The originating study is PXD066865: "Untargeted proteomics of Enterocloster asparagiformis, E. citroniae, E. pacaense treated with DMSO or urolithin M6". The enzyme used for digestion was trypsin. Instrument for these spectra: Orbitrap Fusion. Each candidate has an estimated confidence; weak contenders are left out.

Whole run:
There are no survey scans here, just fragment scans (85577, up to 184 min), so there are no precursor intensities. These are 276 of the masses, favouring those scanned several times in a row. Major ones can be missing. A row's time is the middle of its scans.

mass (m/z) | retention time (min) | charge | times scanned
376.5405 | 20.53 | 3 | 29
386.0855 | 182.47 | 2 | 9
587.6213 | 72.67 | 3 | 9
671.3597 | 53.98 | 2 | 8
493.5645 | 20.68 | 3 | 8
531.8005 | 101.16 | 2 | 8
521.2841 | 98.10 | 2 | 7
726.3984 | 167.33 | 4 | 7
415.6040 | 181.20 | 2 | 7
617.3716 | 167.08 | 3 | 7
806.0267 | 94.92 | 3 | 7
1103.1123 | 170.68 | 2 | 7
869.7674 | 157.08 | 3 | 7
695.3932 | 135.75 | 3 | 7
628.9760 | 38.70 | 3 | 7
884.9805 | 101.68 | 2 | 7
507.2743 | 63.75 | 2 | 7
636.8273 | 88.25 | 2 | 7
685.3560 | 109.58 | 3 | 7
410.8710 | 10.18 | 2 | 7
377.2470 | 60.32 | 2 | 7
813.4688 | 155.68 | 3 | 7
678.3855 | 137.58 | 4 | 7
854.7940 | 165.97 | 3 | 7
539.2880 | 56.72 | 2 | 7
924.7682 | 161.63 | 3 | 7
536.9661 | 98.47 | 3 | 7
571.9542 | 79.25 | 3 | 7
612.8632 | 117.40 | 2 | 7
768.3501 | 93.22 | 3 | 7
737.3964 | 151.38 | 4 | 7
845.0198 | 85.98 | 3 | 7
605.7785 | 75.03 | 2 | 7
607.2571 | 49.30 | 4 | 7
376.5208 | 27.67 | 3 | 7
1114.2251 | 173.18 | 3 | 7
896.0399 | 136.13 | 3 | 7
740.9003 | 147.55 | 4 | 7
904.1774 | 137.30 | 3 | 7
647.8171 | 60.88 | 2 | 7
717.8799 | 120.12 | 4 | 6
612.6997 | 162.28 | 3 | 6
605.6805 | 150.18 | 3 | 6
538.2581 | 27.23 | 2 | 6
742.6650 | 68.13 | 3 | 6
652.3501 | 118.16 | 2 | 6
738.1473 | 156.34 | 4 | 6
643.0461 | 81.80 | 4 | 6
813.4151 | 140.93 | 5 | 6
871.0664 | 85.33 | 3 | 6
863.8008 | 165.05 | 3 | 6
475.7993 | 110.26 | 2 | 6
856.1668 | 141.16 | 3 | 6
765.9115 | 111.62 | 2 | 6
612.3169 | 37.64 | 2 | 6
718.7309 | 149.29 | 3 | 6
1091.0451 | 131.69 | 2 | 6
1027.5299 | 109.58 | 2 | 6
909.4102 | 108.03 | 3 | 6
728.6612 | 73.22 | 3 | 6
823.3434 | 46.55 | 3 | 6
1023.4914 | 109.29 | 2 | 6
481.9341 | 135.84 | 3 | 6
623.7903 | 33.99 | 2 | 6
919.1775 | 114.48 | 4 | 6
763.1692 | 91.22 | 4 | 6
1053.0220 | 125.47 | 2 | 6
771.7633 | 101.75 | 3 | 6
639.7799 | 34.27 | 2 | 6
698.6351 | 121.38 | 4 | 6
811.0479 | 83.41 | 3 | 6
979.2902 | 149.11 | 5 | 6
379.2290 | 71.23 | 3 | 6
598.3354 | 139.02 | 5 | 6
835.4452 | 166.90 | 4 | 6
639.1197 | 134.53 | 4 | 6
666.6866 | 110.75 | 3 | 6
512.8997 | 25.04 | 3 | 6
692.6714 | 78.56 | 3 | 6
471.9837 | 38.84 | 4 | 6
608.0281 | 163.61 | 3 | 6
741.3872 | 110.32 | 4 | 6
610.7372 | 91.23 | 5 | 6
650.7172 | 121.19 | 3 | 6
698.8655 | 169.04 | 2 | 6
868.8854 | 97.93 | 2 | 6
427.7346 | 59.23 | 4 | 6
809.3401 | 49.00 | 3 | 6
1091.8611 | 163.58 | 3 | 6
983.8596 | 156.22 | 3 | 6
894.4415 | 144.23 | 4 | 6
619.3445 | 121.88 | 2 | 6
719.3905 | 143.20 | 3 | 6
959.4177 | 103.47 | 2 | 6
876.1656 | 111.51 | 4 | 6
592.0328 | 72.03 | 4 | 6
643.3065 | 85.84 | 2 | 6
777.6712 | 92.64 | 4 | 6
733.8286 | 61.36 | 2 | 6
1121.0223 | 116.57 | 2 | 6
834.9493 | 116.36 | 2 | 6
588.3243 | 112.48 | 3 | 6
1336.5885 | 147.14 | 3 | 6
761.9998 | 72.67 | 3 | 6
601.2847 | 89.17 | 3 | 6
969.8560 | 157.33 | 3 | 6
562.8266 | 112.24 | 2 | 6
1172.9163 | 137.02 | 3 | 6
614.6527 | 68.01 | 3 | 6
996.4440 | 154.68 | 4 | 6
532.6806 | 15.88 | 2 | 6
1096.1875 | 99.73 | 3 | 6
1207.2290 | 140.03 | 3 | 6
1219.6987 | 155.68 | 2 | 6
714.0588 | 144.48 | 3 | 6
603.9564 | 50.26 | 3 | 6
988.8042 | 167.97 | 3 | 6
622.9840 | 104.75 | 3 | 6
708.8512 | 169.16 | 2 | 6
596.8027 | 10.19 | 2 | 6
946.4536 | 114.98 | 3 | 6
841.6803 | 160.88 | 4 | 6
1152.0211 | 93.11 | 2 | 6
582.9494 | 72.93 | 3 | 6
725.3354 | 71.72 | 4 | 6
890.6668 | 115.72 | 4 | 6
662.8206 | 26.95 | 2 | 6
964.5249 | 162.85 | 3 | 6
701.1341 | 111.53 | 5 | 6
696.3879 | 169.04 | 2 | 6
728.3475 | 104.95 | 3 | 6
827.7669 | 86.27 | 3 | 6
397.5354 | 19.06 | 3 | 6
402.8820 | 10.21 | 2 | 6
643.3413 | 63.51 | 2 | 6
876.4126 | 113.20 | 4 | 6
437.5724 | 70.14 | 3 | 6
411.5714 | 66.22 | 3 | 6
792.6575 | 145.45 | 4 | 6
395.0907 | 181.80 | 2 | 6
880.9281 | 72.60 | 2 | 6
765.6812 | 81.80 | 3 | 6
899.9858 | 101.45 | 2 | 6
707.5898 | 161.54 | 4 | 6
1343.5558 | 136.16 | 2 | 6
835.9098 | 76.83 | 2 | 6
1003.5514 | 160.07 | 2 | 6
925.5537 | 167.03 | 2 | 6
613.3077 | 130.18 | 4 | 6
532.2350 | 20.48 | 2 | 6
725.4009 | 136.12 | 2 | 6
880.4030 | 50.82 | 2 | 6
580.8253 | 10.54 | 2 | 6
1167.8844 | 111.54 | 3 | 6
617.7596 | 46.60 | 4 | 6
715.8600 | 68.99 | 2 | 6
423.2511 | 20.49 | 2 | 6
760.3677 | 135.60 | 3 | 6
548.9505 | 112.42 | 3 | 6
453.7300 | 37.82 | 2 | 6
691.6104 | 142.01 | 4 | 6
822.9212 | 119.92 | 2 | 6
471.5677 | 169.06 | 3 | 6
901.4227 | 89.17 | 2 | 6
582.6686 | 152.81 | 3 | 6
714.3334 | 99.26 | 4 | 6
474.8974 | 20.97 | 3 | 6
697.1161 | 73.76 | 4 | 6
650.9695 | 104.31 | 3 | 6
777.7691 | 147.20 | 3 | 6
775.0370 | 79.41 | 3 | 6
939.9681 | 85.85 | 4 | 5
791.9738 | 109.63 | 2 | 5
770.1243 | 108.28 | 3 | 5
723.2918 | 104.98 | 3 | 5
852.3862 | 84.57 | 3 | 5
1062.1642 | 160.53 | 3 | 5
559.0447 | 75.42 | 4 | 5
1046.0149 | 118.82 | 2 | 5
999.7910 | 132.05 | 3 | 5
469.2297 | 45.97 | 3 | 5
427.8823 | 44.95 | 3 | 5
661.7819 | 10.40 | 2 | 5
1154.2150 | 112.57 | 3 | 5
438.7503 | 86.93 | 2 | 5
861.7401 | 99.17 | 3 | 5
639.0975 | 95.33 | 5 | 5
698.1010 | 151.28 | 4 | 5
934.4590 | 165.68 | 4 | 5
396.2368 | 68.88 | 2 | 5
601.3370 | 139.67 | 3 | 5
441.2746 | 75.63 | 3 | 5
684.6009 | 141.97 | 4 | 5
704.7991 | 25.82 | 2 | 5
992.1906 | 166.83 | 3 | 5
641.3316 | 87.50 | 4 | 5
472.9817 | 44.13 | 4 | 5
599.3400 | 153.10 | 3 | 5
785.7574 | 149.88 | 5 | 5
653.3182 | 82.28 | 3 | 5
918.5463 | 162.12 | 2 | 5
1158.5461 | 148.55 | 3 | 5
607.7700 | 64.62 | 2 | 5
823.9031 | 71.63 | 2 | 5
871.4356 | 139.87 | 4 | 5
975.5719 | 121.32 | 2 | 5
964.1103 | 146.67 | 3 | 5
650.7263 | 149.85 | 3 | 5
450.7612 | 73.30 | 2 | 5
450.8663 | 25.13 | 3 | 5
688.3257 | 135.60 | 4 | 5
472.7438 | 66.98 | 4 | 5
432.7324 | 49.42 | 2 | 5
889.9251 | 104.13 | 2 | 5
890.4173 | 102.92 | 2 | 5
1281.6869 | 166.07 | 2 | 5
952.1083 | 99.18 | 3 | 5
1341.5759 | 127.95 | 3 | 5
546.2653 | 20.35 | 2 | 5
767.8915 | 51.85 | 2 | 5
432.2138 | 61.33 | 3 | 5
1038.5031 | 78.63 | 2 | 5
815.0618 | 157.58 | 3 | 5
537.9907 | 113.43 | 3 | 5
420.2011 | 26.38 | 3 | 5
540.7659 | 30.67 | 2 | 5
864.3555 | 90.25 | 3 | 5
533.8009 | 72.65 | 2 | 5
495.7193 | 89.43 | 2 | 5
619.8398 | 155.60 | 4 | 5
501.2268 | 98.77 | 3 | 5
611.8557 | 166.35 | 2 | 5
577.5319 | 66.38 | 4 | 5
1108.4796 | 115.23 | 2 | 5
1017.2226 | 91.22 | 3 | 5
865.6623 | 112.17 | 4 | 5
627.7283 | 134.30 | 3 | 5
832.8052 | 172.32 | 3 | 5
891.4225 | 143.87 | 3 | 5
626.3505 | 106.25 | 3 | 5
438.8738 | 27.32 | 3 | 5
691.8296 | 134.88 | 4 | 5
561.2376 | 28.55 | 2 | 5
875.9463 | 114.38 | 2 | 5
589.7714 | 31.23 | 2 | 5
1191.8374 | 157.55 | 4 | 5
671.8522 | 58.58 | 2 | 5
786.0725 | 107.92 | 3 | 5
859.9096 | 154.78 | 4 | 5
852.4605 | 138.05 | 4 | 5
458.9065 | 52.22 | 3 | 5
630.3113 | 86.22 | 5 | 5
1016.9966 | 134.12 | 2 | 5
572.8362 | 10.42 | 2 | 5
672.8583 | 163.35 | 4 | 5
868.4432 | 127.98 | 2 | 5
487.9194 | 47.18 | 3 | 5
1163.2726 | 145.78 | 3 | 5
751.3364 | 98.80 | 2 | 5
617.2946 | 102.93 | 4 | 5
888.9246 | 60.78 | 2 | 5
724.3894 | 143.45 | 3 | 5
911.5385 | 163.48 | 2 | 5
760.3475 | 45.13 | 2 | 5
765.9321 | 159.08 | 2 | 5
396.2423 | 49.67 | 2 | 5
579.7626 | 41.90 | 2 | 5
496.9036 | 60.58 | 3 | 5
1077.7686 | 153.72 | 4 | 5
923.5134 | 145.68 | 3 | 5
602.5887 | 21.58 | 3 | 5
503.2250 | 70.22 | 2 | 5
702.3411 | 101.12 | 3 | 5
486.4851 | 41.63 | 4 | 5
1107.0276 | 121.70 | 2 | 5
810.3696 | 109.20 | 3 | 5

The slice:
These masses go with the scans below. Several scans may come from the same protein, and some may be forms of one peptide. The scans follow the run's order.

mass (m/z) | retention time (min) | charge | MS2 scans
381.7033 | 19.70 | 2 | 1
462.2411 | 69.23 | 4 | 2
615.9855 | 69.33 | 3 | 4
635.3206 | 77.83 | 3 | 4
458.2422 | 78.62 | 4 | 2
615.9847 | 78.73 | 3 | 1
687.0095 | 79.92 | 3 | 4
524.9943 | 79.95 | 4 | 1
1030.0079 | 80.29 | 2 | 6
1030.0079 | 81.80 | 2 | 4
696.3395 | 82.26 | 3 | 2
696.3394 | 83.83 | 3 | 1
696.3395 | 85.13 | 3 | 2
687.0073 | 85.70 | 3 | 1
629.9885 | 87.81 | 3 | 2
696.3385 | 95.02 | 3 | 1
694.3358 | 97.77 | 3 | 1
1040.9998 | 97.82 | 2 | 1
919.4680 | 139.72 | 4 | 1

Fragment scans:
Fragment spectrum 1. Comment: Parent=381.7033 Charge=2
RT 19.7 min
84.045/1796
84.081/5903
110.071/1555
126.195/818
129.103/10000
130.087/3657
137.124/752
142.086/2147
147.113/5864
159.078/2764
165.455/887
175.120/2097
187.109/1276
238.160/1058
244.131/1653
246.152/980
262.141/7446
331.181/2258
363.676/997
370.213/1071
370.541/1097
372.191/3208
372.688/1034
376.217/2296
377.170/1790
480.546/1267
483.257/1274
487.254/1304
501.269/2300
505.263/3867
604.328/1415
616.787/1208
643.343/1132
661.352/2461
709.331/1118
Peak annotations: y1 (147.113), y2 (262.141), y3 (377.170), y4 (505.263), y5 (604.328), y6 (661.352), y6^2 (331.181), b2 (159.078), b5 (501.269), y1-H2O (129.103), y1-NH3 (130.087), y2-H2O (244.131), y4-H2O (487.254), y6-H2O (643.343), b5-H2O (483.257), Imm-K-NH3 (84.081)
Proposed peptide: TGVKDDK, probability 0.99
Protein: Glucan-binding YG repeat protein (ABID13_002364, A0ABV2FXG7, Enterocloster citroniae)

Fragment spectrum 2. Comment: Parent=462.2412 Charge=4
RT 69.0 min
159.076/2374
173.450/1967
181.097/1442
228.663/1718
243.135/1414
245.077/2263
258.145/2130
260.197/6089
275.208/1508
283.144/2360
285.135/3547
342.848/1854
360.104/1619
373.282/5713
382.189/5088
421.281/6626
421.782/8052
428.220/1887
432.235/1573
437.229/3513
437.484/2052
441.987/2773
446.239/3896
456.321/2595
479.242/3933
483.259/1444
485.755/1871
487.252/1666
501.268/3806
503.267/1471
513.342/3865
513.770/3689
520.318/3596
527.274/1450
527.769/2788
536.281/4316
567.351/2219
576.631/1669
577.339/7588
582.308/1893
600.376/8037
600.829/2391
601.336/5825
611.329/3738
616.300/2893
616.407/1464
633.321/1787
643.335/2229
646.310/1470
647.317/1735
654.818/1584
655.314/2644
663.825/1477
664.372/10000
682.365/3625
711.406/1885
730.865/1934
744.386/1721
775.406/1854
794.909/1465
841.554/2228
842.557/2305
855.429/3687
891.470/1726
Peak annotations: y2 (260.197), y3 (373.282), y4 (520.318), y5 (577.339), y6 (664.372), y12^2 (730.865), y13^2 (794.909), y15^3 (582.308), b2 (159.076), b3 (258.145), b5 (501.268), b6 (616.300), b7 (744.386), b8 (891.470), b8^2 (446.239), b9^2 (527.769), b12^2 (663.825), y4-CH4SO (456.321), y5-CH4SO (513.342), y6-CH4SO (600.376), y7-NH3 (775.406), b5-H2O (483.259), b8-H2O^2 (437.229), b12-H2O^2 (654.818), b12-NH3^2 (655.314), KDDK internal (487.252)
Proposed peptide: TGVKDDKFYQSGM(ox)LLK, probability 0.99
Protein: Glucan-binding YG repeat protein (ABID13_002364, A0ABV2FXG7, Enterocloster citroniae)
Likely co-fragmented peptide: HFPPYDEDPKELVKK, 4+, precursor 461.24. Ions: y2 (275.208), b2 (285.135), b3 (382.189), b4 (479.242), y5 (616.407), y7 (841.554)

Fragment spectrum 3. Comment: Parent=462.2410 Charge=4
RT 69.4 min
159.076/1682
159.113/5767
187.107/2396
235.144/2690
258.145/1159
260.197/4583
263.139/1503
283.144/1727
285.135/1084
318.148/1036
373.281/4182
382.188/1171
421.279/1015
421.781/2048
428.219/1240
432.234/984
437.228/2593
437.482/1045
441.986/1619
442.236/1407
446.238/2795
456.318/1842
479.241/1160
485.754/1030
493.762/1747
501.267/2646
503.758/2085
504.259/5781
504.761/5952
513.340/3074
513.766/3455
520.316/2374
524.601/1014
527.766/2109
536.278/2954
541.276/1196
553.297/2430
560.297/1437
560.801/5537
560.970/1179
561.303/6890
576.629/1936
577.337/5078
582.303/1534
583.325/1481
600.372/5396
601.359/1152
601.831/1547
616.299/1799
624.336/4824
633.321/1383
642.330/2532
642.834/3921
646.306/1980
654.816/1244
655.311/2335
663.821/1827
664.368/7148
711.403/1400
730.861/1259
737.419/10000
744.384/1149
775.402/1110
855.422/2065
The same precursor as scan 2 and at about the same time. Recurring here: scan 2's b12^2, y2, y3, y4, y5, y6, y12^2 and y15^3.
Peak annotations: y2 (260.197), y3 (373.281), y4 (520.316), y5 (577.337), y6 (664.368), y12^2 (730.861), y15^3 (582.303), b2 (159.076), b3 (258.145), b5 (501.267), b6 (616.299), b7 (744.384), b8^2 (446.238), b9^2 (527.766), b12^2 (663.821), y4-CH4SO (456.318), y5-CH4SO (513.340), y6-CH4SO (600.372), y7-NH3 (775.402), b8-H2O^2 (437.228), b12-H2O^2 (654.816), b12-NH3^2 (655.311), GM(ox)L internal (318.148)
Proposed peptide: TGVKDDKFYQSGM(ox)LLK, probability 0.99
Protein: Glucan-binding YG repeat protein (ABID13_002364, A0ABV2FXG7, Enterocloster citroniae)

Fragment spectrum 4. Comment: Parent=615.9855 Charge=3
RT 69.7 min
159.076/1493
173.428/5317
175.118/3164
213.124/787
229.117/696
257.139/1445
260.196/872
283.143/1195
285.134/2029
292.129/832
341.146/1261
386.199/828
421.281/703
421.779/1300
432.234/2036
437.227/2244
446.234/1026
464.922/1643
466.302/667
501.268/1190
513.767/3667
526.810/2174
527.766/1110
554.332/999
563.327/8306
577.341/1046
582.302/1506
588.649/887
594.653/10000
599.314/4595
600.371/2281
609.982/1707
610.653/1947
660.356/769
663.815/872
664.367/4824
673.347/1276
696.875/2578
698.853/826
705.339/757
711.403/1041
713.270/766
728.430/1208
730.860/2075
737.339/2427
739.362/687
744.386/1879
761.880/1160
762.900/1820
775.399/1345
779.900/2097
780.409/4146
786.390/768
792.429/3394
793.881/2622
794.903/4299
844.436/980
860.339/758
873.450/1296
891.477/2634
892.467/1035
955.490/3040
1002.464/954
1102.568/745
Same neutral mass as scan 3, in a different charge state and at about the same time. Recurring here: that scan's b8^2, b9^2, b12^2, y2, y5, y6, y12^2 and y15^3.
Peak annotations: y2 (260.196), y5 (577.341), y6 (664.367), y7 (792.429), y8 (955.490), y9 (1102.568), y11^2 (673.347), y12^2 (730.860), y13^2 (794.903), y14^2 (844.436), y15^3 (582.302), b2 (159.076), b5 (501.268), b7 (744.386), b8^2 (446.234), b9^2 (527.766), b12^2 (663.815), b13^2 (737.339), b14^2 (793.881), y6-CH4SO (600.371), y7-CH4SO (728.430), y7-NH3 (775.399), y13-NH3^2 (786.390), b8-H2O (873.450), b8-H2O^2 (437.227), p-CH4SO^3 (594.653), p-H2O^3 (609.982)
Proposed peptide: TGVKDDKFYQSGM(ox)LLK, probability 0.99
Protein: Glucan-binding YG repeat protein (ABID13_002364, A0ABV2FXG7, Enterocloster citroniae)

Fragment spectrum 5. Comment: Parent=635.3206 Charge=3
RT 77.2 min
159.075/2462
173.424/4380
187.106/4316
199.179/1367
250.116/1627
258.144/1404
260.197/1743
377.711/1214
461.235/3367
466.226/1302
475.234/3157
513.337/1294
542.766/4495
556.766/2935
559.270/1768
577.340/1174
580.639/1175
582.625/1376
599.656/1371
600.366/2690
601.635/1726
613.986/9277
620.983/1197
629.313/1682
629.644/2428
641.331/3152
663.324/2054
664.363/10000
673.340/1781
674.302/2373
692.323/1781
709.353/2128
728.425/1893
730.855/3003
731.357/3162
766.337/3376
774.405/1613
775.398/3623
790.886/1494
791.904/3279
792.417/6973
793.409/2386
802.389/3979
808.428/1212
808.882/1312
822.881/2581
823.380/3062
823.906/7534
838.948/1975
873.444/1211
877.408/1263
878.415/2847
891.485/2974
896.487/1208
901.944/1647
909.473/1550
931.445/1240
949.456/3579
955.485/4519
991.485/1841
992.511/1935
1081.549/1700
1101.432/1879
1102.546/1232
Against scan 2, this peptide measures about 58.00 Da heavier. Shared peaks include scan 2's b2, b3, y2, y5, y6 and y12^2. Moved by the same mass, divided by the ion's charge: scan 2's b5 to 559.270, b6 to 674.302, b7 to 802.389, b8 to 949.456, b8^2 to 475.234.
Peak annotations: y2 (260.197), y5 (577.340), y6 (664.363), y7 (792.417), y8 (955.485), y9 (1102.546), y11^2 (673.340), y12^2 (730.855), y13^2 (823.906), y14^2 (873.444), y14^3 (582.625), y15^2 (901.944), y15^3 (601.635), b2 (159.075), b3 (258.144), b5 (559.270), b6 (674.302), b7 (802.389), b8 (949.456), b8^2 (475.234), b9^2 (556.766), b13^2 (766.337), b14^2 (822.881), y5-CH4SO (513.337), y6-CH4SO (600.366), y7-CH4SO (728.425), y7-H2O (774.405), y7-NH3 (775.398), y8-CH4SO (891.485), y13-CH4SO^2 (791.904), b8-H2O (931.445), b8-H2O^2 (466.226), p-CH4SO^3 (613.986), p-H2O^3 (629.313), p-NH3^3 (629.644), y12^2 isotope (731.357), b14^2 isotope (823.380)
Proposed peptide: TGVK(cm)DDKFYQSGM(ox)LLK, probability 0.75
Protein: Glucan-binding YG repeat protein (ABID13_002364, A0ABV2FXG7, Enterocloster citroniae), if the peptide is right

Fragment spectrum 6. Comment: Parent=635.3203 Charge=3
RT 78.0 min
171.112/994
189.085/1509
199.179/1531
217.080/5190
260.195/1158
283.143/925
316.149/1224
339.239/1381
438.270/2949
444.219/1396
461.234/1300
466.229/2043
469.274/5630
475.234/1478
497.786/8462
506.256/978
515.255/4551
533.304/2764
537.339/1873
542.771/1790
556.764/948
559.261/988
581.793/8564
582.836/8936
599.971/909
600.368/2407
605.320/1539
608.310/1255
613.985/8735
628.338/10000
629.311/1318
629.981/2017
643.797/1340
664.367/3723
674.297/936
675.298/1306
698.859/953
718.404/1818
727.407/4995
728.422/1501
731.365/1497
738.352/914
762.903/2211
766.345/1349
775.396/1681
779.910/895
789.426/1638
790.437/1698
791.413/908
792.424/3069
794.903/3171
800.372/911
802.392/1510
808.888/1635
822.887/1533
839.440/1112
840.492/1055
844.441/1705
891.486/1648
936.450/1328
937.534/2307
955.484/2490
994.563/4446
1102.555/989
Peak annotations: nothing assigned
Proposed peptide: no confident match

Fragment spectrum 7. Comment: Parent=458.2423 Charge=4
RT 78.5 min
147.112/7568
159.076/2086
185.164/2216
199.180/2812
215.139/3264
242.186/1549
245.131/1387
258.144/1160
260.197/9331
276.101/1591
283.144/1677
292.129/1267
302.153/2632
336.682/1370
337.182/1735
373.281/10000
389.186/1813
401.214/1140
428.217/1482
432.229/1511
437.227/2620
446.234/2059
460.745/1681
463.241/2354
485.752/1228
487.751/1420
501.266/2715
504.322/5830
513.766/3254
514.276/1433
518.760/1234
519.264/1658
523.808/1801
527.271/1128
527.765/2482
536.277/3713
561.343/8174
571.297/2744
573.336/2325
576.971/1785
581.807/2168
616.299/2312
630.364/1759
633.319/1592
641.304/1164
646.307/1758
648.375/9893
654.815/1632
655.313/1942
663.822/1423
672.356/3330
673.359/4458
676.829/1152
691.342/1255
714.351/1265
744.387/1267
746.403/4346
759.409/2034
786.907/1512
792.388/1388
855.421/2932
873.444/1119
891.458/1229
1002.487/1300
Compared with scan 4, this peptide measures about 15.99 Da lighter. Recurring here: scan 4's b2, b5, b7, b8^2, b9^2, b12^2 and y2. Moved by the same mass, divided by the ion's charge: scan 4's y5 to 561.343, y6 to 648.375, y13^2 to 786.907, y15^3 to 576.971.
Peak annotations: y1 (147.112), y2 (260.197), y3 (373.281), y4 (504.322), y5 (561.343), y6 (648.375), y13^2 (786.907), y15^3 (576.971), b2 (159.076), b3 (258.144), b5 (501.266), b6 (616.299), b7 (744.387), b8 (891.458), b8^2 (446.234), b9^2 (527.765), b12^2 (663.822), y2-H2O (242.186), y6-H2O (630.364), y7-NH3 (759.409), y12-NH3^2 (714.351), b8-H2O (873.444), b8-H2O^2 (437.227), b9-H2O^2 (518.760), b12-H2O^2 (654.815), b12-NH3^2 (655.313), ML internal (245.131), SGM internal (276.101), YQ internal (292.129), GML internal (302.153), SGML internal (389.186)
Proposed peptide: TGVKDDKFYQSGMLLK, probability 0.99
Protein: Glucan-binding YG repeat protein (ABID13_002364, A0ABV2FXG7, Enterocloster citroniae)

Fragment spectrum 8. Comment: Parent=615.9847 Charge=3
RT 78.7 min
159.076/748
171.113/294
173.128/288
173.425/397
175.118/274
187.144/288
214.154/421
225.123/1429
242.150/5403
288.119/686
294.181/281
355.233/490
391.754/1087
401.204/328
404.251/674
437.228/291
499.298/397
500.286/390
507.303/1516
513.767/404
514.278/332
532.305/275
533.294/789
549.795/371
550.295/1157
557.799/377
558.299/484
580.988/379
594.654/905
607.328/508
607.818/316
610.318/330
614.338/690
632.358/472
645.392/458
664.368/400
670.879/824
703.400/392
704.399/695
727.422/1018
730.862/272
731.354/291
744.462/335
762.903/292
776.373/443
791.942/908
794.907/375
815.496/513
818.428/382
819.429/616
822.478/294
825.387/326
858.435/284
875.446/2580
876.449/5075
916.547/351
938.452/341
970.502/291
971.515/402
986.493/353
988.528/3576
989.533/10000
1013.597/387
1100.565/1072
Same precursor as scan 4, but 9 min later. The peaks in common include that scan's b2, y6, y12^2 and y13^2.
Peak annotations: y3^2 (187.144), y6 (664.368), y12^2 (730.862), y13^2 (794.907), b2 (159.076), y8-NH3 (938.452), y13-CH4SO^2 (762.903), b8-H2O^2 (437.228), p-CH4SO^3 (594.654), p-NH3^3 (610.318)
Proposed peptide: TGVKDDKFYQSGM(ox)LLK, probability 0.90
Protein: Glucan-binding YG repeat protein (ABID13_002364, A0ABV2FXG7, Enterocloster citroniae)
Likely co-fragmented peptide: IQIGDAVEGTVK, 2+, precursor 615.34. Ions: b2 (242.150), b3 (355.233), y4 (404.251), y5 (533.294), y6 (632.358), y7 (703.400), y8 (818.428), y9 (875.446), y10 (988.528)

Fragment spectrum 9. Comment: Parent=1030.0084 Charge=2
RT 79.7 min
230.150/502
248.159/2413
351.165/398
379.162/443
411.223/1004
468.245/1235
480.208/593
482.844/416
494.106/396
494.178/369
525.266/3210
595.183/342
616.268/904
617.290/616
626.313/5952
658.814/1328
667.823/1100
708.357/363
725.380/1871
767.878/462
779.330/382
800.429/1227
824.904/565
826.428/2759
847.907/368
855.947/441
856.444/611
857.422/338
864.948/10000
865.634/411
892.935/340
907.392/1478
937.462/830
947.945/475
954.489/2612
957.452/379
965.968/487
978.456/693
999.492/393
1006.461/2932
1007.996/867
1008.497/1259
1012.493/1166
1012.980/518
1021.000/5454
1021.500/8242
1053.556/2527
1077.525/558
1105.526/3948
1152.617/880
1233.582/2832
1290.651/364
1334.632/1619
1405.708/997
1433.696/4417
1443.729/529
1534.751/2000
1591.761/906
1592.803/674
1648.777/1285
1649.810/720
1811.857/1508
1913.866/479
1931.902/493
Peak annotations: y2 (248.159), y3 (411.223), y4 (468.245), y5 (525.266), y6 (626.313), y7 (725.380), y8 (826.428), y9 (954.489), y10 (1053.556), y11 (1152.617), y13 (1443.729), y14^2 (800.429), y15^2 (864.948), y17^2 (965.968), b6 (616.268), b7 (779.330), b8 (907.392), b9 (1006.461), b10 (1105.526), b11 (1233.582), b11^2 (617.290), b12 (1334.632), b12^2 (667.823), b13 (1433.696), b14 (1534.751), b14^2 (767.878), b15 (1591.761), b16 (1648.777), b16^2 (824.904), b17 (1811.857), y2-H2O (230.150), y7-NH3 (708.357), y9-NH3 (937.462), y15-H2O^2 (855.947), y15-NH3^2 (856.444), y17-NH3^2 (957.452), b12-H2O^2 (658.814), b18-H2O^2 (947.945), a9 (978.456), a10 (1077.525), a13 (1405.708), p-H2O^2 (1021.000), p-NH3^2 (1021.500), TGGY internal (379.162)
Proposed peptide: AGSDERYQVVQTVTGGYTK, probability 0.99
Protein: Glucan-binding YG repeat protein (ABID13_002364, A0ABV2FXG7, Enterocloster citroniae)

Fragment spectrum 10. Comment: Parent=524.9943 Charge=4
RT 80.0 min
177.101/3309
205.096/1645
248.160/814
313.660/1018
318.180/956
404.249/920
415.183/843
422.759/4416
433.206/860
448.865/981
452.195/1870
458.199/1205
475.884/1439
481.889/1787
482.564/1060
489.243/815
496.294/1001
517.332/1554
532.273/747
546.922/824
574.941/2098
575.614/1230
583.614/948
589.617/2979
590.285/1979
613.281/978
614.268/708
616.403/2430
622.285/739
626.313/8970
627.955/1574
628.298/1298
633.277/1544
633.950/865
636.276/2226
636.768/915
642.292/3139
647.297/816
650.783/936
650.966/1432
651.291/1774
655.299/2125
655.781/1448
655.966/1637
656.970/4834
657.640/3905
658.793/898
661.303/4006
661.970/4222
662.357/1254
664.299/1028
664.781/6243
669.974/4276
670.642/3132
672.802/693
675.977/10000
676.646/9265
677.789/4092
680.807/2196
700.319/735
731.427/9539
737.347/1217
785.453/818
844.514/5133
Peak annotations: y2 (248.160), y6 (626.313), y6^2 (313.660), y16^3 (627.955), y17^3 (656.970), y18^3 (675.977), b12-H2O^2 (677.789)
Proposed peptide: AGSDERYQVVQTVTGGYTK, carrying a calcium ion in place of two protons (+37.947 Da) at an undetermined site, probability 0.30
Protein: Glucan-binding YG repeat protein (ABID13_002364, A0ABV2FXG7, Enterocloster citroniae), if the peptide is right

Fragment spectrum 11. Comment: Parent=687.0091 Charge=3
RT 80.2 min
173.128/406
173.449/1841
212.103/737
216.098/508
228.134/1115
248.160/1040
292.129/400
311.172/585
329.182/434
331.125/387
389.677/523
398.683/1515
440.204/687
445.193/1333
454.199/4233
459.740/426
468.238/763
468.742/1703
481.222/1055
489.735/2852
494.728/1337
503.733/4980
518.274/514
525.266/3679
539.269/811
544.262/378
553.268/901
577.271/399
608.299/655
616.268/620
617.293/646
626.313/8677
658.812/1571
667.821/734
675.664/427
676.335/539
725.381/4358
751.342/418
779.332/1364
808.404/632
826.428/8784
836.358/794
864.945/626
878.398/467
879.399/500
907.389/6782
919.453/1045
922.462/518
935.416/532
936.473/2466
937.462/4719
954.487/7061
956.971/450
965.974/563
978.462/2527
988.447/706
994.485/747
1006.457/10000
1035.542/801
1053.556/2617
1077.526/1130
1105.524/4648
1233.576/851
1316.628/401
The same neutral mass as scan 9, at another charge and at about the same time. Recurring here: that scan's y5, y6, y7, y8, y9, y10, y15^2 and y17^2.
Peak annotations: y2 (248.160), y5 (525.266), y6 (626.313), y7 (725.381), y8 (826.428), y9 (954.487), y10 (1053.556), y15^2 (864.945), y16^2 (922.462), y17^2 (965.974), y18^2 (994.485), b3 (216.098), b4 (331.125), b6 (616.268), b7 (779.332), b8 (907.389), b8^2 (454.199), b9 (1006.457), b9^2 (503.733), b10 (1105.524), b10^2 (553.268), b11 (1233.576), b11^2 (617.293), b12^2 (667.821), y6-H2O (608.299), y9-H2O (936.473), y9-NH3 (937.462), y9-H2O^2 (468.742), y10-H2O (1035.542), y10-H2O^2 (518.274), b8-H2O^2 (445.193), b9-H2O (988.447), b9-H2O^2 (494.728), b10-H2O^2 (544.262), b12-H2O (1316.628), b12-H2O^2 (658.812), a8 (879.399), a9 (978.462), a10 (1077.526), QV internal (228.134), YQ internal (292.129), VQT-H2O internal (311.172), VQT internal (329.182), ERYQ internal (577.271)
Proposed peptide: AGSDERYQVVQTVTGGYTK, probability 0.99
Protein: Glucan-binding YG repeat protein (ABID13_002364, A0ABV2FXG7, Enterocloster citroniae)

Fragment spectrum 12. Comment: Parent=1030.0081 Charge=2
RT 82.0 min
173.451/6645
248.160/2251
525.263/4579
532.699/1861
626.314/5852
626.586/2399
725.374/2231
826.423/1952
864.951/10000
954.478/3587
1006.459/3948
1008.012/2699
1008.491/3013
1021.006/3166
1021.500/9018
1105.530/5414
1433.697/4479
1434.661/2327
The same precursor as scan 9, but 2 min later. Recurring here: that scan's b13, y2, y5, y6, y7, y8, y9 and y15^2.
Peak annotations: y2 (248.160), y5 (525.263), y6 (626.314), y7 (725.374), y8 (826.423), y9 (954.478), y15^2 (864.951), b9 (1006.459), b10 (1105.530), b13 (1433.697), p-H2O^2 (1021.006), p-NH3^2 (1021.500)
Proposed peptide: AGSDERYQVVQTVTGGYTK, probability 0.90
Protein: Glucan-binding YG repeat protein (ABID13_002364, A0ABV2FXG7, Enterocloster citroniae)

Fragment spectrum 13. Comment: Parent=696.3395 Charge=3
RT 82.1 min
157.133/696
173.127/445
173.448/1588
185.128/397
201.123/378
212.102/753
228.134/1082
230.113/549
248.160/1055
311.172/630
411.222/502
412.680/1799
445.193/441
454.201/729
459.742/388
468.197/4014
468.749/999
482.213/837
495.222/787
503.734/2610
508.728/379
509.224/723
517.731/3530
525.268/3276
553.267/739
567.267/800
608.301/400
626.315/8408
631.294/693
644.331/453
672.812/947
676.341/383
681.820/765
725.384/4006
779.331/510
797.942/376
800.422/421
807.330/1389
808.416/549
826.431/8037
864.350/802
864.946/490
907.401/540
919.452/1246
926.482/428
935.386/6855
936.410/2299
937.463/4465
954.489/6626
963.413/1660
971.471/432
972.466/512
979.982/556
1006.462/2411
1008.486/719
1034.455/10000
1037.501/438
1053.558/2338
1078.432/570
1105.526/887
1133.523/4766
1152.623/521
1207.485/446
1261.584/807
Compared with scan 11, the neutral mass is about 27.99 Da heavier. Recurring here: that scan's y2, y5, y6, y7, y8, y9, y10 and y15^2. Moved by the same mass, divided by the ion's charge: that scan's b7 to 807.330, b8 to 935.386, b8^2 to 468.197, b9 to 1034.455, b9^2 to 517.731.
Peak annotations: y2 (248.160), y3 (411.222), y5 (525.268), y6 (626.315), y7 (725.384), y8 (826.431), y9 (954.489), y10 (1053.558), y11 (1152.623), y14^2 (800.422), y15^2 (864.946), y17^2 (979.982), y18^2 (1008.486), b7 (807.330), b8 (935.386), b8^2 (468.197), b9 (1034.455), b9^2 (517.731), b10 (1133.523), b10^2 (567.267), b11 (1261.584), b11^2 (631.294), b12^2 (681.820), y6-H2O (608.301), y8-H2O (808.416), y9-NH3 (937.463), y17-NH3^2 (971.471), b9-H2O^2 (508.728), b12-H2O^2 (672.812), a7 (779.331), a9 (1006.462), a10 (1105.526), TV-CO internal (173.127), TV internal (201.123), QT-H2O internal (212.102), QV internal (228.134), QT internal (230.113)
Proposed peptide: AGS(fo)DERYQVVQTVTGGYTK, probability 0.85
Protein: Glucan-binding YG repeat protein (ABID13_002364, A0ABV2FXG7, Enterocloster citroniae)

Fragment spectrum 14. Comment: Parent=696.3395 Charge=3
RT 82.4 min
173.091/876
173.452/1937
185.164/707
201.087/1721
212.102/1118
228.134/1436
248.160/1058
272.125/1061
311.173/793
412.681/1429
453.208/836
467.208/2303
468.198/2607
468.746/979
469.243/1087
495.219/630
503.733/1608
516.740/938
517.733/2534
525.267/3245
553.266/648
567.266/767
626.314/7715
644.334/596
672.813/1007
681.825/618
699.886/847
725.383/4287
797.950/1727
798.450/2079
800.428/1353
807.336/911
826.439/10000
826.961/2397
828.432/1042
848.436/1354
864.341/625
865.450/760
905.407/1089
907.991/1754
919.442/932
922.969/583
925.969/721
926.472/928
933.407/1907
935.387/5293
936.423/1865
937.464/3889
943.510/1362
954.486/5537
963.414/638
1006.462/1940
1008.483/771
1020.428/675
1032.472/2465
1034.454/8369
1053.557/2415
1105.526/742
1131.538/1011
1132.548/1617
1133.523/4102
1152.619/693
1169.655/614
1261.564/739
Same precursor as scan 13 and at about the same time. Recurring here: scan 13's y6, y7, y8, y9, y10, y11, y14^2 and y18^2.
Peak annotations: y2 (248.160), y5 (525.267), y6 (626.314), y7 (725.383), y8 (826.439), y9 (954.486), y10 (1053.557), y11 (1152.619), y14^2 (800.428), y18^2 (1008.483), b7 (807.336), b8 (935.387), b8^2 (468.198), b9 (1034.454), b9^2 (517.733), b10 (1133.523), b10^2 (567.266), b11 (1261.564), b12^2 (681.825), y9-NH3 (937.464), y9-H2O^2 (468.746), y9-NH3^2 (469.243), b12-H2O^2 (672.813), a9 (1006.462), a10 (1105.526), QV internal (228.134)
Proposed peptide: AGS(fo)DERYQVVQTVTGGYTK, probability 0.70 or (fo)-AGSDERYQVVQTVTGGYTK, probability 0.15
Too few site-determining ions to place the modification firmly.
Protein: Glucan-binding YG repeat protein (ABID13_002364, A0ABV2FXG7, Enterocloster citroniae)

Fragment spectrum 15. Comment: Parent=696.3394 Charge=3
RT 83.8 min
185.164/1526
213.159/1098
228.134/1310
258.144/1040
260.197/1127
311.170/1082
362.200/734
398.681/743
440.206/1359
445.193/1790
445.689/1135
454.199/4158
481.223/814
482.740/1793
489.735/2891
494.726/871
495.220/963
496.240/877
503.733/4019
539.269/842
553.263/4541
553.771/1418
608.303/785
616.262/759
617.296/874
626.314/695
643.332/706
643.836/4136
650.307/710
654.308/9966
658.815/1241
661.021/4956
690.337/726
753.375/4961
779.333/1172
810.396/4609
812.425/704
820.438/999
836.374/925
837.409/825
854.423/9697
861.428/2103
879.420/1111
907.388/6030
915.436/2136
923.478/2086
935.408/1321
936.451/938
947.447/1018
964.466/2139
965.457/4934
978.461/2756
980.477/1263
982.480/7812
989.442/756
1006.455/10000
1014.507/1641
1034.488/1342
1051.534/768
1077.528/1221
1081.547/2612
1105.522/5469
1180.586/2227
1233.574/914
Relative to scan 11, the neutral mass is about 27.99 Da heavier. Recurring here: that scan's b7, b8, b8^2, b9, b9^2, b10, b11 and b11^2. Moved by the same mass: scan 11's y5 to 553.263, y6 to 654.308, y7 to 753.375, y8 to 854.423, y9 to 982.480.
Peak annotations: y4 (496.240), y5 (553.263), y6 (654.308), y7 (753.375), y8 (854.423), y9 (982.480), y10 (1081.547), y16^2 (936.451), b6 (616.262), b7 (779.333), b8 (907.388), b8^2 (454.199), b9 (1006.455), b9^2 (503.733), b10 (1105.522), b11 (1233.574), b11^2 (617.296), y2-H2O (258.144), y9-H2O (964.466), y9-NH3 (965.457), y9-H2O^2 (482.740), b8-H2O^2 (445.193), b8-NH3^2 (445.689), b9-NH3 (989.442), b9-H2O^2 (494.726), b9-NH3^2 (495.220), b12-H2O^2 (658.815), a9 (978.461), a10 (1077.528), p-H2O^3 (690.337), QV internal (228.134)
Proposed peptide: AGSDERYQVVQTVTGGYT(fo)K, probability 0.90
Protein: Glucan-binding YG repeat protein (ABID13_002364, A0ABV2FXG7, Enterocloster citroniae)

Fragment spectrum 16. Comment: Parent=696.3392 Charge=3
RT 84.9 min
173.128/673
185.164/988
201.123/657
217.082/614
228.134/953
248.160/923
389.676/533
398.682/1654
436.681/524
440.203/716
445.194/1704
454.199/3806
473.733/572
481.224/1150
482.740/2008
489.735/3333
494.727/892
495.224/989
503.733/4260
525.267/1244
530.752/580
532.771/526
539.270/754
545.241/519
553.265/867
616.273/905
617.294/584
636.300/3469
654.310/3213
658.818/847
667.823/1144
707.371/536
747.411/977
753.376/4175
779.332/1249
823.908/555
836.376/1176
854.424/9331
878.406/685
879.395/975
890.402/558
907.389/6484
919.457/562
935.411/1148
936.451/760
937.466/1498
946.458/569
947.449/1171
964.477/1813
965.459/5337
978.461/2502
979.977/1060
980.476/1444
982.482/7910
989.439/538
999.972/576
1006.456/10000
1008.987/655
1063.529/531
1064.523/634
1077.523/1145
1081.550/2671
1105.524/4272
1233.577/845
The same precursor as scan 15. A modification may sit on another residue here, which would move the fragments between the two sites. Recurring here: that scan's b11, b11^2, y6, y7, y8, y9, y10 and y16^2.
Peak annotations: y2 (248.160), y5 (525.267), y6 (654.310), y7 (753.376), y8 (854.424), y9 (982.482), y10 (1081.550), y16^2 (936.451), y17^2 (979.977), b6 (616.273), b7 (779.332), b8 (907.389), b8^2 (454.199), b9 (1006.456), b9^2 (503.733), b10 (1105.524), b10^2 (553.265), b11 (1233.577), b11^2 (617.294), b12^2 (667.823), y6-H2O (636.300), y9-H2O (964.477), y9-NH3 (965.459), y9-H2O^2 (482.740), y10-NH3 (1064.523), y10-NH3^2 (532.771), y18-NH3^2 (999.972), b8-H2O^2 (445.194), b9-NH3 (989.439), b9-H2O^2 (494.727), b9-NH3^2 (495.224), b12-H2O^2 (658.818), a8 (879.395), a9 (978.461), a10 (1077.523), TV-CO internal (173.128), TV internal (201.123), QV internal (228.134), y17^2 isotope (980.476)
Proposed peptide: AGSDERYQVVQTVT(fo)GGYTK, probability 0.90
Protein: Glucan-binding YG repeat protein (ABID13_002364, A0ABV2FXG7, Enterocloster citroniae)

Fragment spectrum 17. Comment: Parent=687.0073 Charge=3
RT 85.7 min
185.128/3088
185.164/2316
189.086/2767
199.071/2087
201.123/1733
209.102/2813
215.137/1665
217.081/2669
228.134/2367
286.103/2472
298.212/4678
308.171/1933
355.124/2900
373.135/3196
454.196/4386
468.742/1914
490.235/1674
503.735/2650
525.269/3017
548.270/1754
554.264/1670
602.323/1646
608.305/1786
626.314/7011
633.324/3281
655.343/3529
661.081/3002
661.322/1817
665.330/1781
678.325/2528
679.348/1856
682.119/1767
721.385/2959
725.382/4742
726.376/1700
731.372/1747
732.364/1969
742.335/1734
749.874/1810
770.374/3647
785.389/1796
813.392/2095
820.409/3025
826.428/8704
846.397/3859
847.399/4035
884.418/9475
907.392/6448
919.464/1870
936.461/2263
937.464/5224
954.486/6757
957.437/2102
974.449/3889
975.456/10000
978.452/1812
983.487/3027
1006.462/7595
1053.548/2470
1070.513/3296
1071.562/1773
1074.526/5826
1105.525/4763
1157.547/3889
Same neutral mass as scan 12, at another charge, but 4 min later. The peaks in common include scan 12's b9, b10, y5, y6, y7, y8 and y9.
Peak annotations: y5 (525.269), y6 (626.314), y7 (725.382), y8 (826.428), y9 (954.486), y10 (1053.548), b8 (907.392), b8^2 (454.196), b9 (1006.462), b9^2 (503.735), b10 (1105.525), y6-H2O (608.305), y9-NH3 (937.464), y9-H2O^2 (468.742)
Proposed peptide: AGSDERYQVVQTVTGGYTK, probability 0.90
Protein: Glucan-binding YG repeat protein (ABID13_002364, A0ABV2FXG7, Enterocloster citroniae)
Likely co-fragmented peptide: LALVQDEEALNR, 2+, precursor 685.87. Ions: b2 (185.128), b3 (298.212), y5 (602.323), y6 (731.372), y7 (846.397), y8 (974.449)

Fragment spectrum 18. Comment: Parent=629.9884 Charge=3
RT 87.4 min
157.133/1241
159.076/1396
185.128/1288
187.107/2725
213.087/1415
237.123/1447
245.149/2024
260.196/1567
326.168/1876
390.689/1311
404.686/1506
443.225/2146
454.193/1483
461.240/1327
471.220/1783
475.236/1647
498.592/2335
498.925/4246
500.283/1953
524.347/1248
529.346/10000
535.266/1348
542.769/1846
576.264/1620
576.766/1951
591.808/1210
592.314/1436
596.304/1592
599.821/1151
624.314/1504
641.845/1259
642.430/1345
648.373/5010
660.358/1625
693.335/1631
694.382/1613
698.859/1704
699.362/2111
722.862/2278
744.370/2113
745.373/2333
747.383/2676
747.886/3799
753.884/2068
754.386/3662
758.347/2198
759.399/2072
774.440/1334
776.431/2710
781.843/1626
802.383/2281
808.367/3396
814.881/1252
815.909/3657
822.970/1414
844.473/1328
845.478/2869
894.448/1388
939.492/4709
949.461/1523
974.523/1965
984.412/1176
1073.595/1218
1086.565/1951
Compared with scan 7, the neutral mass is about 58.00 Da heavier. Shared peaks include that scan's b2, y2 and y6. Shifted by that mass, divided by the ion's charge: that scan's b7 to 802.383, b8 to 949.461, b8^2 to 475.236, y13^2 to 815.909, y15^3 to 596.304.
Peak annotations: y2 (260.196), y6 (648.373), y7 (776.431), y8 (939.492), y9 (1086.565), y12^2 (722.862), y13^2 (815.909), y15^3 (596.304), b2 (159.076), b7 (802.383), b8 (949.461), b8^2 (475.236), b13^2 (758.347), b14^2 (814.881), y7-NH3 (759.399), y8-H2O^2 (461.240), y9-NH3^2 (535.266), p-NH3^3 (624.314)
Proposed peptide: TGVK(cm)DDKFYQSGMLLK, probability 0.60 or TGVKDDK(cm)FYQSGMLLK, probability 0.15
Too few site-determining ions to place the modification firmly.
Protein: Glucan-binding YG repeat protein (ABID13_002364, A0ABV2FXG7, Enterocloster citroniae), if the peptide is right

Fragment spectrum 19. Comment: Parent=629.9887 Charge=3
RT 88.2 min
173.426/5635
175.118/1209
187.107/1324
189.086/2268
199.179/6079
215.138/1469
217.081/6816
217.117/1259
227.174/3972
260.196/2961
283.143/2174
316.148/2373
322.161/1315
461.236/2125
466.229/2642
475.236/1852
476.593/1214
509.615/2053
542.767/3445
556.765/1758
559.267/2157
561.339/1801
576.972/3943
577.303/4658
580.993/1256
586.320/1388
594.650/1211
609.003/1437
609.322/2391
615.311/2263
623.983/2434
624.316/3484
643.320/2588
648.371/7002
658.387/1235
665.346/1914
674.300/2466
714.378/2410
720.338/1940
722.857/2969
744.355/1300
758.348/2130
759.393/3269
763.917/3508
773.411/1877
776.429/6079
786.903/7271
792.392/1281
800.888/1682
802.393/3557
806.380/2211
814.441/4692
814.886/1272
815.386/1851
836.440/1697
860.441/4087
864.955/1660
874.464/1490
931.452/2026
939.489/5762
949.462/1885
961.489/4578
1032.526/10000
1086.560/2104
Peak annotations: nothing assigned
Proposed peptide: none found

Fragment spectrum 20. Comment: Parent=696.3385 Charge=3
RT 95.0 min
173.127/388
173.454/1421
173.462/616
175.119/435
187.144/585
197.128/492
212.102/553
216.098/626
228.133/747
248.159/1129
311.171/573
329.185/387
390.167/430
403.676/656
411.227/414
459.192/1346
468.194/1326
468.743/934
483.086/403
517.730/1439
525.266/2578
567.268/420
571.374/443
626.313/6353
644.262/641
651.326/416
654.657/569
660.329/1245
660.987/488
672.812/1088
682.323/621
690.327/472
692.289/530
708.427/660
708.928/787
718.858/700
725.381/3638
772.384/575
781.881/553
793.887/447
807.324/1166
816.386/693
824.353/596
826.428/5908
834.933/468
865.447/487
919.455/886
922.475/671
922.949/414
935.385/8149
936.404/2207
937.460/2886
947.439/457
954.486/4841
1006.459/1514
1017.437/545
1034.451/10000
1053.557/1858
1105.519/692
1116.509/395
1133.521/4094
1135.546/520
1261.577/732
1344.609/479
Peak annotations: y2 (248.159), y3 (411.227), y5 (525.266), y6 (626.313), y7 (725.381), y8 (826.428), y9 (954.486), y10 (1053.557), b6 (644.262), b7 (807.324), b8 (935.385), b8^2 (468.194), b9 (1034.451), b9^2 (517.730), b10 (1133.521), b10^2 (567.268), b11 (1261.577), b14^2 (781.881), y9-NH3 (937.460), y9-H2O^2 (468.743), b8-H2O^2 (459.192), b12-H2O (1344.609), b12-H2O^2 (672.812), a3 (216.098), a9 (1006.459), a10 (1105.519), QV internal (228.133)
Proposed peptide: AGS(fo)DERYQVVQTVTGGYTK, probability 0.40 or (fo)-AGSDERYQVVQTVTGGYTK, probability 0.25
Too few site-determining ions to place the modification firmly.
Protein: Glucan-binding YG repeat protein (ABID13_002364, A0ABV2FXG7, Enterocloster citroniae), if the peptide is right

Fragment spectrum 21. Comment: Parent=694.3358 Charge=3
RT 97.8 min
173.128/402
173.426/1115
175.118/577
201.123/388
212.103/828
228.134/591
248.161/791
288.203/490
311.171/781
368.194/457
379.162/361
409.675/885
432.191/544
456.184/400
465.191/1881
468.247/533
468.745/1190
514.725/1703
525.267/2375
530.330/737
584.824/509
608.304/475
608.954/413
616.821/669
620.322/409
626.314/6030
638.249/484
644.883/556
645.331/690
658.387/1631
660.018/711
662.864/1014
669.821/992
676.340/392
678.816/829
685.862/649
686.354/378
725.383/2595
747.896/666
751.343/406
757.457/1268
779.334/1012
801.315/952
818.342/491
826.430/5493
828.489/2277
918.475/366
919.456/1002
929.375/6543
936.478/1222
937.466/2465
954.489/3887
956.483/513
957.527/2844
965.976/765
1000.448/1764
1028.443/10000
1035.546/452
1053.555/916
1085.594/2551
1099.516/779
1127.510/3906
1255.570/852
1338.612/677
Compared with scan 11, this peptide measures about 21.98 Da heavier. Recurring here: that scan's y2, y5, y6, y7, y8, y9 and y10. Shifted by that mass, divided by the ion's charge: scan 11's b6 to 638.249, b7 to 801.315, b8 to 929.375, b8^2 to 465.191, b9 to 1028.443.
Peak annotations: y2 (248.161), y4 (468.247), y5 (525.267), y6 (626.314), y7 (725.383), y8 (826.430), y9 (954.489), y10 (1053.555), b6 (638.249), b7 (801.315), b8 (929.375), b8^2 (465.191), b9 (1028.443), b9^2 (514.725), b10 (1127.510), b11 (1255.570), b12^2 (678.816), y6-H2O (608.304), y9-H2O (936.478), y9-NH3 (937.466), y9-H2O^2 (468.745), y10-H2O (1035.546), b8-H2O^2 (456.184), b12-H2O (1338.612), a9 (1000.448), a10 (1099.516), TV-CO internal (173.128), TV internal (201.123), QV internal (228.134), TGGY internal (379.162)
Proposed peptide: AGSDERYQVVQTVTGGYTK with a sodium ion in place of a proton (+21.982 Da) (unlocalised), probability 0.90
Protein: Glucan-binding YG repeat protein (ABID13_002364, A0ABV2FXG7, Enterocloster citroniae)

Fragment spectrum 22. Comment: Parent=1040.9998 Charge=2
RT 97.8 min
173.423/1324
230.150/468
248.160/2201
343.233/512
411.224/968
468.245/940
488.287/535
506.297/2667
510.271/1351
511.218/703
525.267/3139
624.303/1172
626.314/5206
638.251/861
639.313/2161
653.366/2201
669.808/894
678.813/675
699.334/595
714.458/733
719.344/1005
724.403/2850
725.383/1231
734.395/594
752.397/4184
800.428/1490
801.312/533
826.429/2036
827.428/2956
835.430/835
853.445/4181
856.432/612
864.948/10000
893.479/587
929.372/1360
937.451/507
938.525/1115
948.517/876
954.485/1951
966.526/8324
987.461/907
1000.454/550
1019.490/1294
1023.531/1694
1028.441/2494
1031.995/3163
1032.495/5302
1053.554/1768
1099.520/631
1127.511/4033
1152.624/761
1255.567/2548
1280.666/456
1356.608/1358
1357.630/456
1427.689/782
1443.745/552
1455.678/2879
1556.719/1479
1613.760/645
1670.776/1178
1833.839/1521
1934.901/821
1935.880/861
The same neutral mass as scan 21, in a different charge state and at about the same time. Recurring here: scan 21's y2, y4, y5, y6, y7, y8, y9 and y10.
Peak annotations: y2 (248.160), y3 (411.224), y4 (468.245), y5 (525.267), y6 (626.314), y7 (725.383), y8 (826.429), y9 (954.485), y10 (1053.554), y11 (1152.624), y13 (1443.745), y14^2 (800.428), y15^2 (864.948), b6 (638.251), b7 (801.312), b8 (929.372), b9 (1028.441), b10 (1127.511), b11 (1255.567), b12 (1356.608), b12^2 (678.813), b13 (1455.678), b14 (1556.719), b15 (1613.760), b16 (1670.776), b17 (1833.839), b18 (1934.901), y2-H2O (230.150), y15-NH3^2 (856.432), b12-H2O^2 (669.808), b13-H2O^2 (719.344), a10 (1099.520), a13 (1427.689), p-H2O^2 (1031.995), p-NH3^2 (1032.495)
Proposed peptide: AGSDERYQVVQTVTGGYTK and a sodium ion in place of a proton (+21.982 Da), position not fixed by the fragments, probability 0.90
Protein: Glucan-binding YG repeat protein (ABID13_002364, A0ABV2FXG7, Enterocloster citroniae)

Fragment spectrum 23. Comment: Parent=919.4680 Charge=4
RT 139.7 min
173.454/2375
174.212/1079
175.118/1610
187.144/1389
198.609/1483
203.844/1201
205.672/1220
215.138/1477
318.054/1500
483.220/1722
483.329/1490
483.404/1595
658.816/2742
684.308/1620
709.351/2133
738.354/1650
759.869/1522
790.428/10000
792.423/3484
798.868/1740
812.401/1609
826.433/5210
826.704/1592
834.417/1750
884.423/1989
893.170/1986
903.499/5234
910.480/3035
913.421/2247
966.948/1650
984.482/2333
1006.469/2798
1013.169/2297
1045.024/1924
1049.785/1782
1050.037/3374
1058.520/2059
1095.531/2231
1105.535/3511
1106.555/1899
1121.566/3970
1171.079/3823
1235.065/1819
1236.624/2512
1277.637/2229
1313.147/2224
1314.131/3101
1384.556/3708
Peak annotations: y8 (790.428), y9 (903.499), y12 (1236.624), y22^2 (1121.566), b9 (1006.469), b10 (1105.535), b24^2 (1277.637), b25^2 (1313.147), b12-H2O^2 (658.816)
Proposed peptide: AGSDERYQVVQTVTGGYTKLADVDAFLGEVGTTVK, probability 0.60
Protein: Glucan-binding YG repeat protein (ABID13_002364, A0ABV2FXG7, Enterocloster citroniae), if the peptide is right

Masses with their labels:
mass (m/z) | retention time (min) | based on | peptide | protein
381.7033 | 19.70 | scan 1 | TGVKDDK | Glucan-binding YG repeat protein (A0ABV2FXG7)
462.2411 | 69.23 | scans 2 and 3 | TGVKDDKFYQSGM(ox)LLK | Glucan-binding YG repeat protein (A0ABV2FXG7)
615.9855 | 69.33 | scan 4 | TGVKDDKFYQSGM(ox)LLK | Glucan-binding YG repeat protein (A0ABV2FXG7)
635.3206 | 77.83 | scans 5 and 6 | TGVK(cm)DDKFYQSGM(ox)LLK (uncertain) | Glucan-binding YG repeat protein (A0ABV2FXG7), if the peptide is right
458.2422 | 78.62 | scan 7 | TGVKDDKFYQSGMLLK | Glucan-binding YG repeat protein (A0ABV2FXG7)
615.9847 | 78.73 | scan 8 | TGVKDDKFYQSGM(ox)LLK | Glucan-binding YG repeat protein (A0ABV2FXG7)
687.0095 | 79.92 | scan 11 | AGSDERYQVVQTVTGGYTK | Glucan-binding YG repeat protein (A0ABV2FXG7)
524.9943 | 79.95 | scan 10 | AGSDERYQVVQTVTGGYTK with a calcium ion in place of two protons (+37.947 Da) (unlocalised) (only a guess) | Glucan-binding YG repeat protein (A0ABV2FXG7), if the peptide is right
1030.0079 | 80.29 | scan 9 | AGSDERYQVVQTVTGGYTK | Glucan-binding YG repeat protein (A0ABV2FXG7)
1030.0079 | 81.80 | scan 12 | AGSDERYQVVQTVTGGYTK | Glucan-binding YG repeat protein (A0ABV2FXG7)
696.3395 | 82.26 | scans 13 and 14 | AGS(fo)DERYQVVQTVTGGYTK | Glucan-binding YG repeat protein (A0ABV2FXG7)
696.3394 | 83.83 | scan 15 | AGSDERYQVVQTVTGGYT(fo)K | Glucan-binding YG repeat protein (A0ABV2FXG7)
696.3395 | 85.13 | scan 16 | AGSDERYQVVQTVT(fo)GGYTK | Glucan-binding YG repeat protein (A0ABV2FXG7)
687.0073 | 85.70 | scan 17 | AGSDERYQVVQTVTGGYTK | Glucan-binding YG repeat protein (A0ABV2FXG7)
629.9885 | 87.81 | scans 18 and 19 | TGVK(cm)DDKFYQSGMLLK (uncertain) | Glucan-binding YG repeat protein (A0ABV2FXG7), if the peptide is right
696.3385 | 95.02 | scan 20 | AGS(fo)DERYQVVQTVTGGYTK (only a guess) | Glucan-binding YG repeat protein (A0ABV2FXG7), if the peptide is right
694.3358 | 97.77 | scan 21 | AGSDERYQVVQTVTGGYTK and a sodium ion in place of a proton (+21.982 Da), position not fixed by the fragments | Glucan-binding YG repeat protein (A0ABV2FXG7)
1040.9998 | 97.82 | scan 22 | AGSDERYQVVQTVTGGYTK and a sodium ion in place of a proton (+21.982 Da), position not fixed by the fragments | Glucan-binding YG repeat protein (A0ABV2FXG7)
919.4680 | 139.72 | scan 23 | AGSDERYQVVQTVTGGYTKLADVDAFLGEVGTTVK (uncertain) | Glucan-binding YG repeat protein (A0ABV2FXG7), if the peptide is right

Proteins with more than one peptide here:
- Scans 1, 2, 3, 4, 7, 8, 9, 11, 12, 13, 14, 15, 16, 17, 21 and 22: 3 peptides of Glucan-binding YG repeat protein (ABID13_002364, A0ABV2FXG7, Enterocloster citroniae). These scans cover residues 450-484 of its 583 residues. Scans 5, 10, 18, 20 and 23 may belong here too.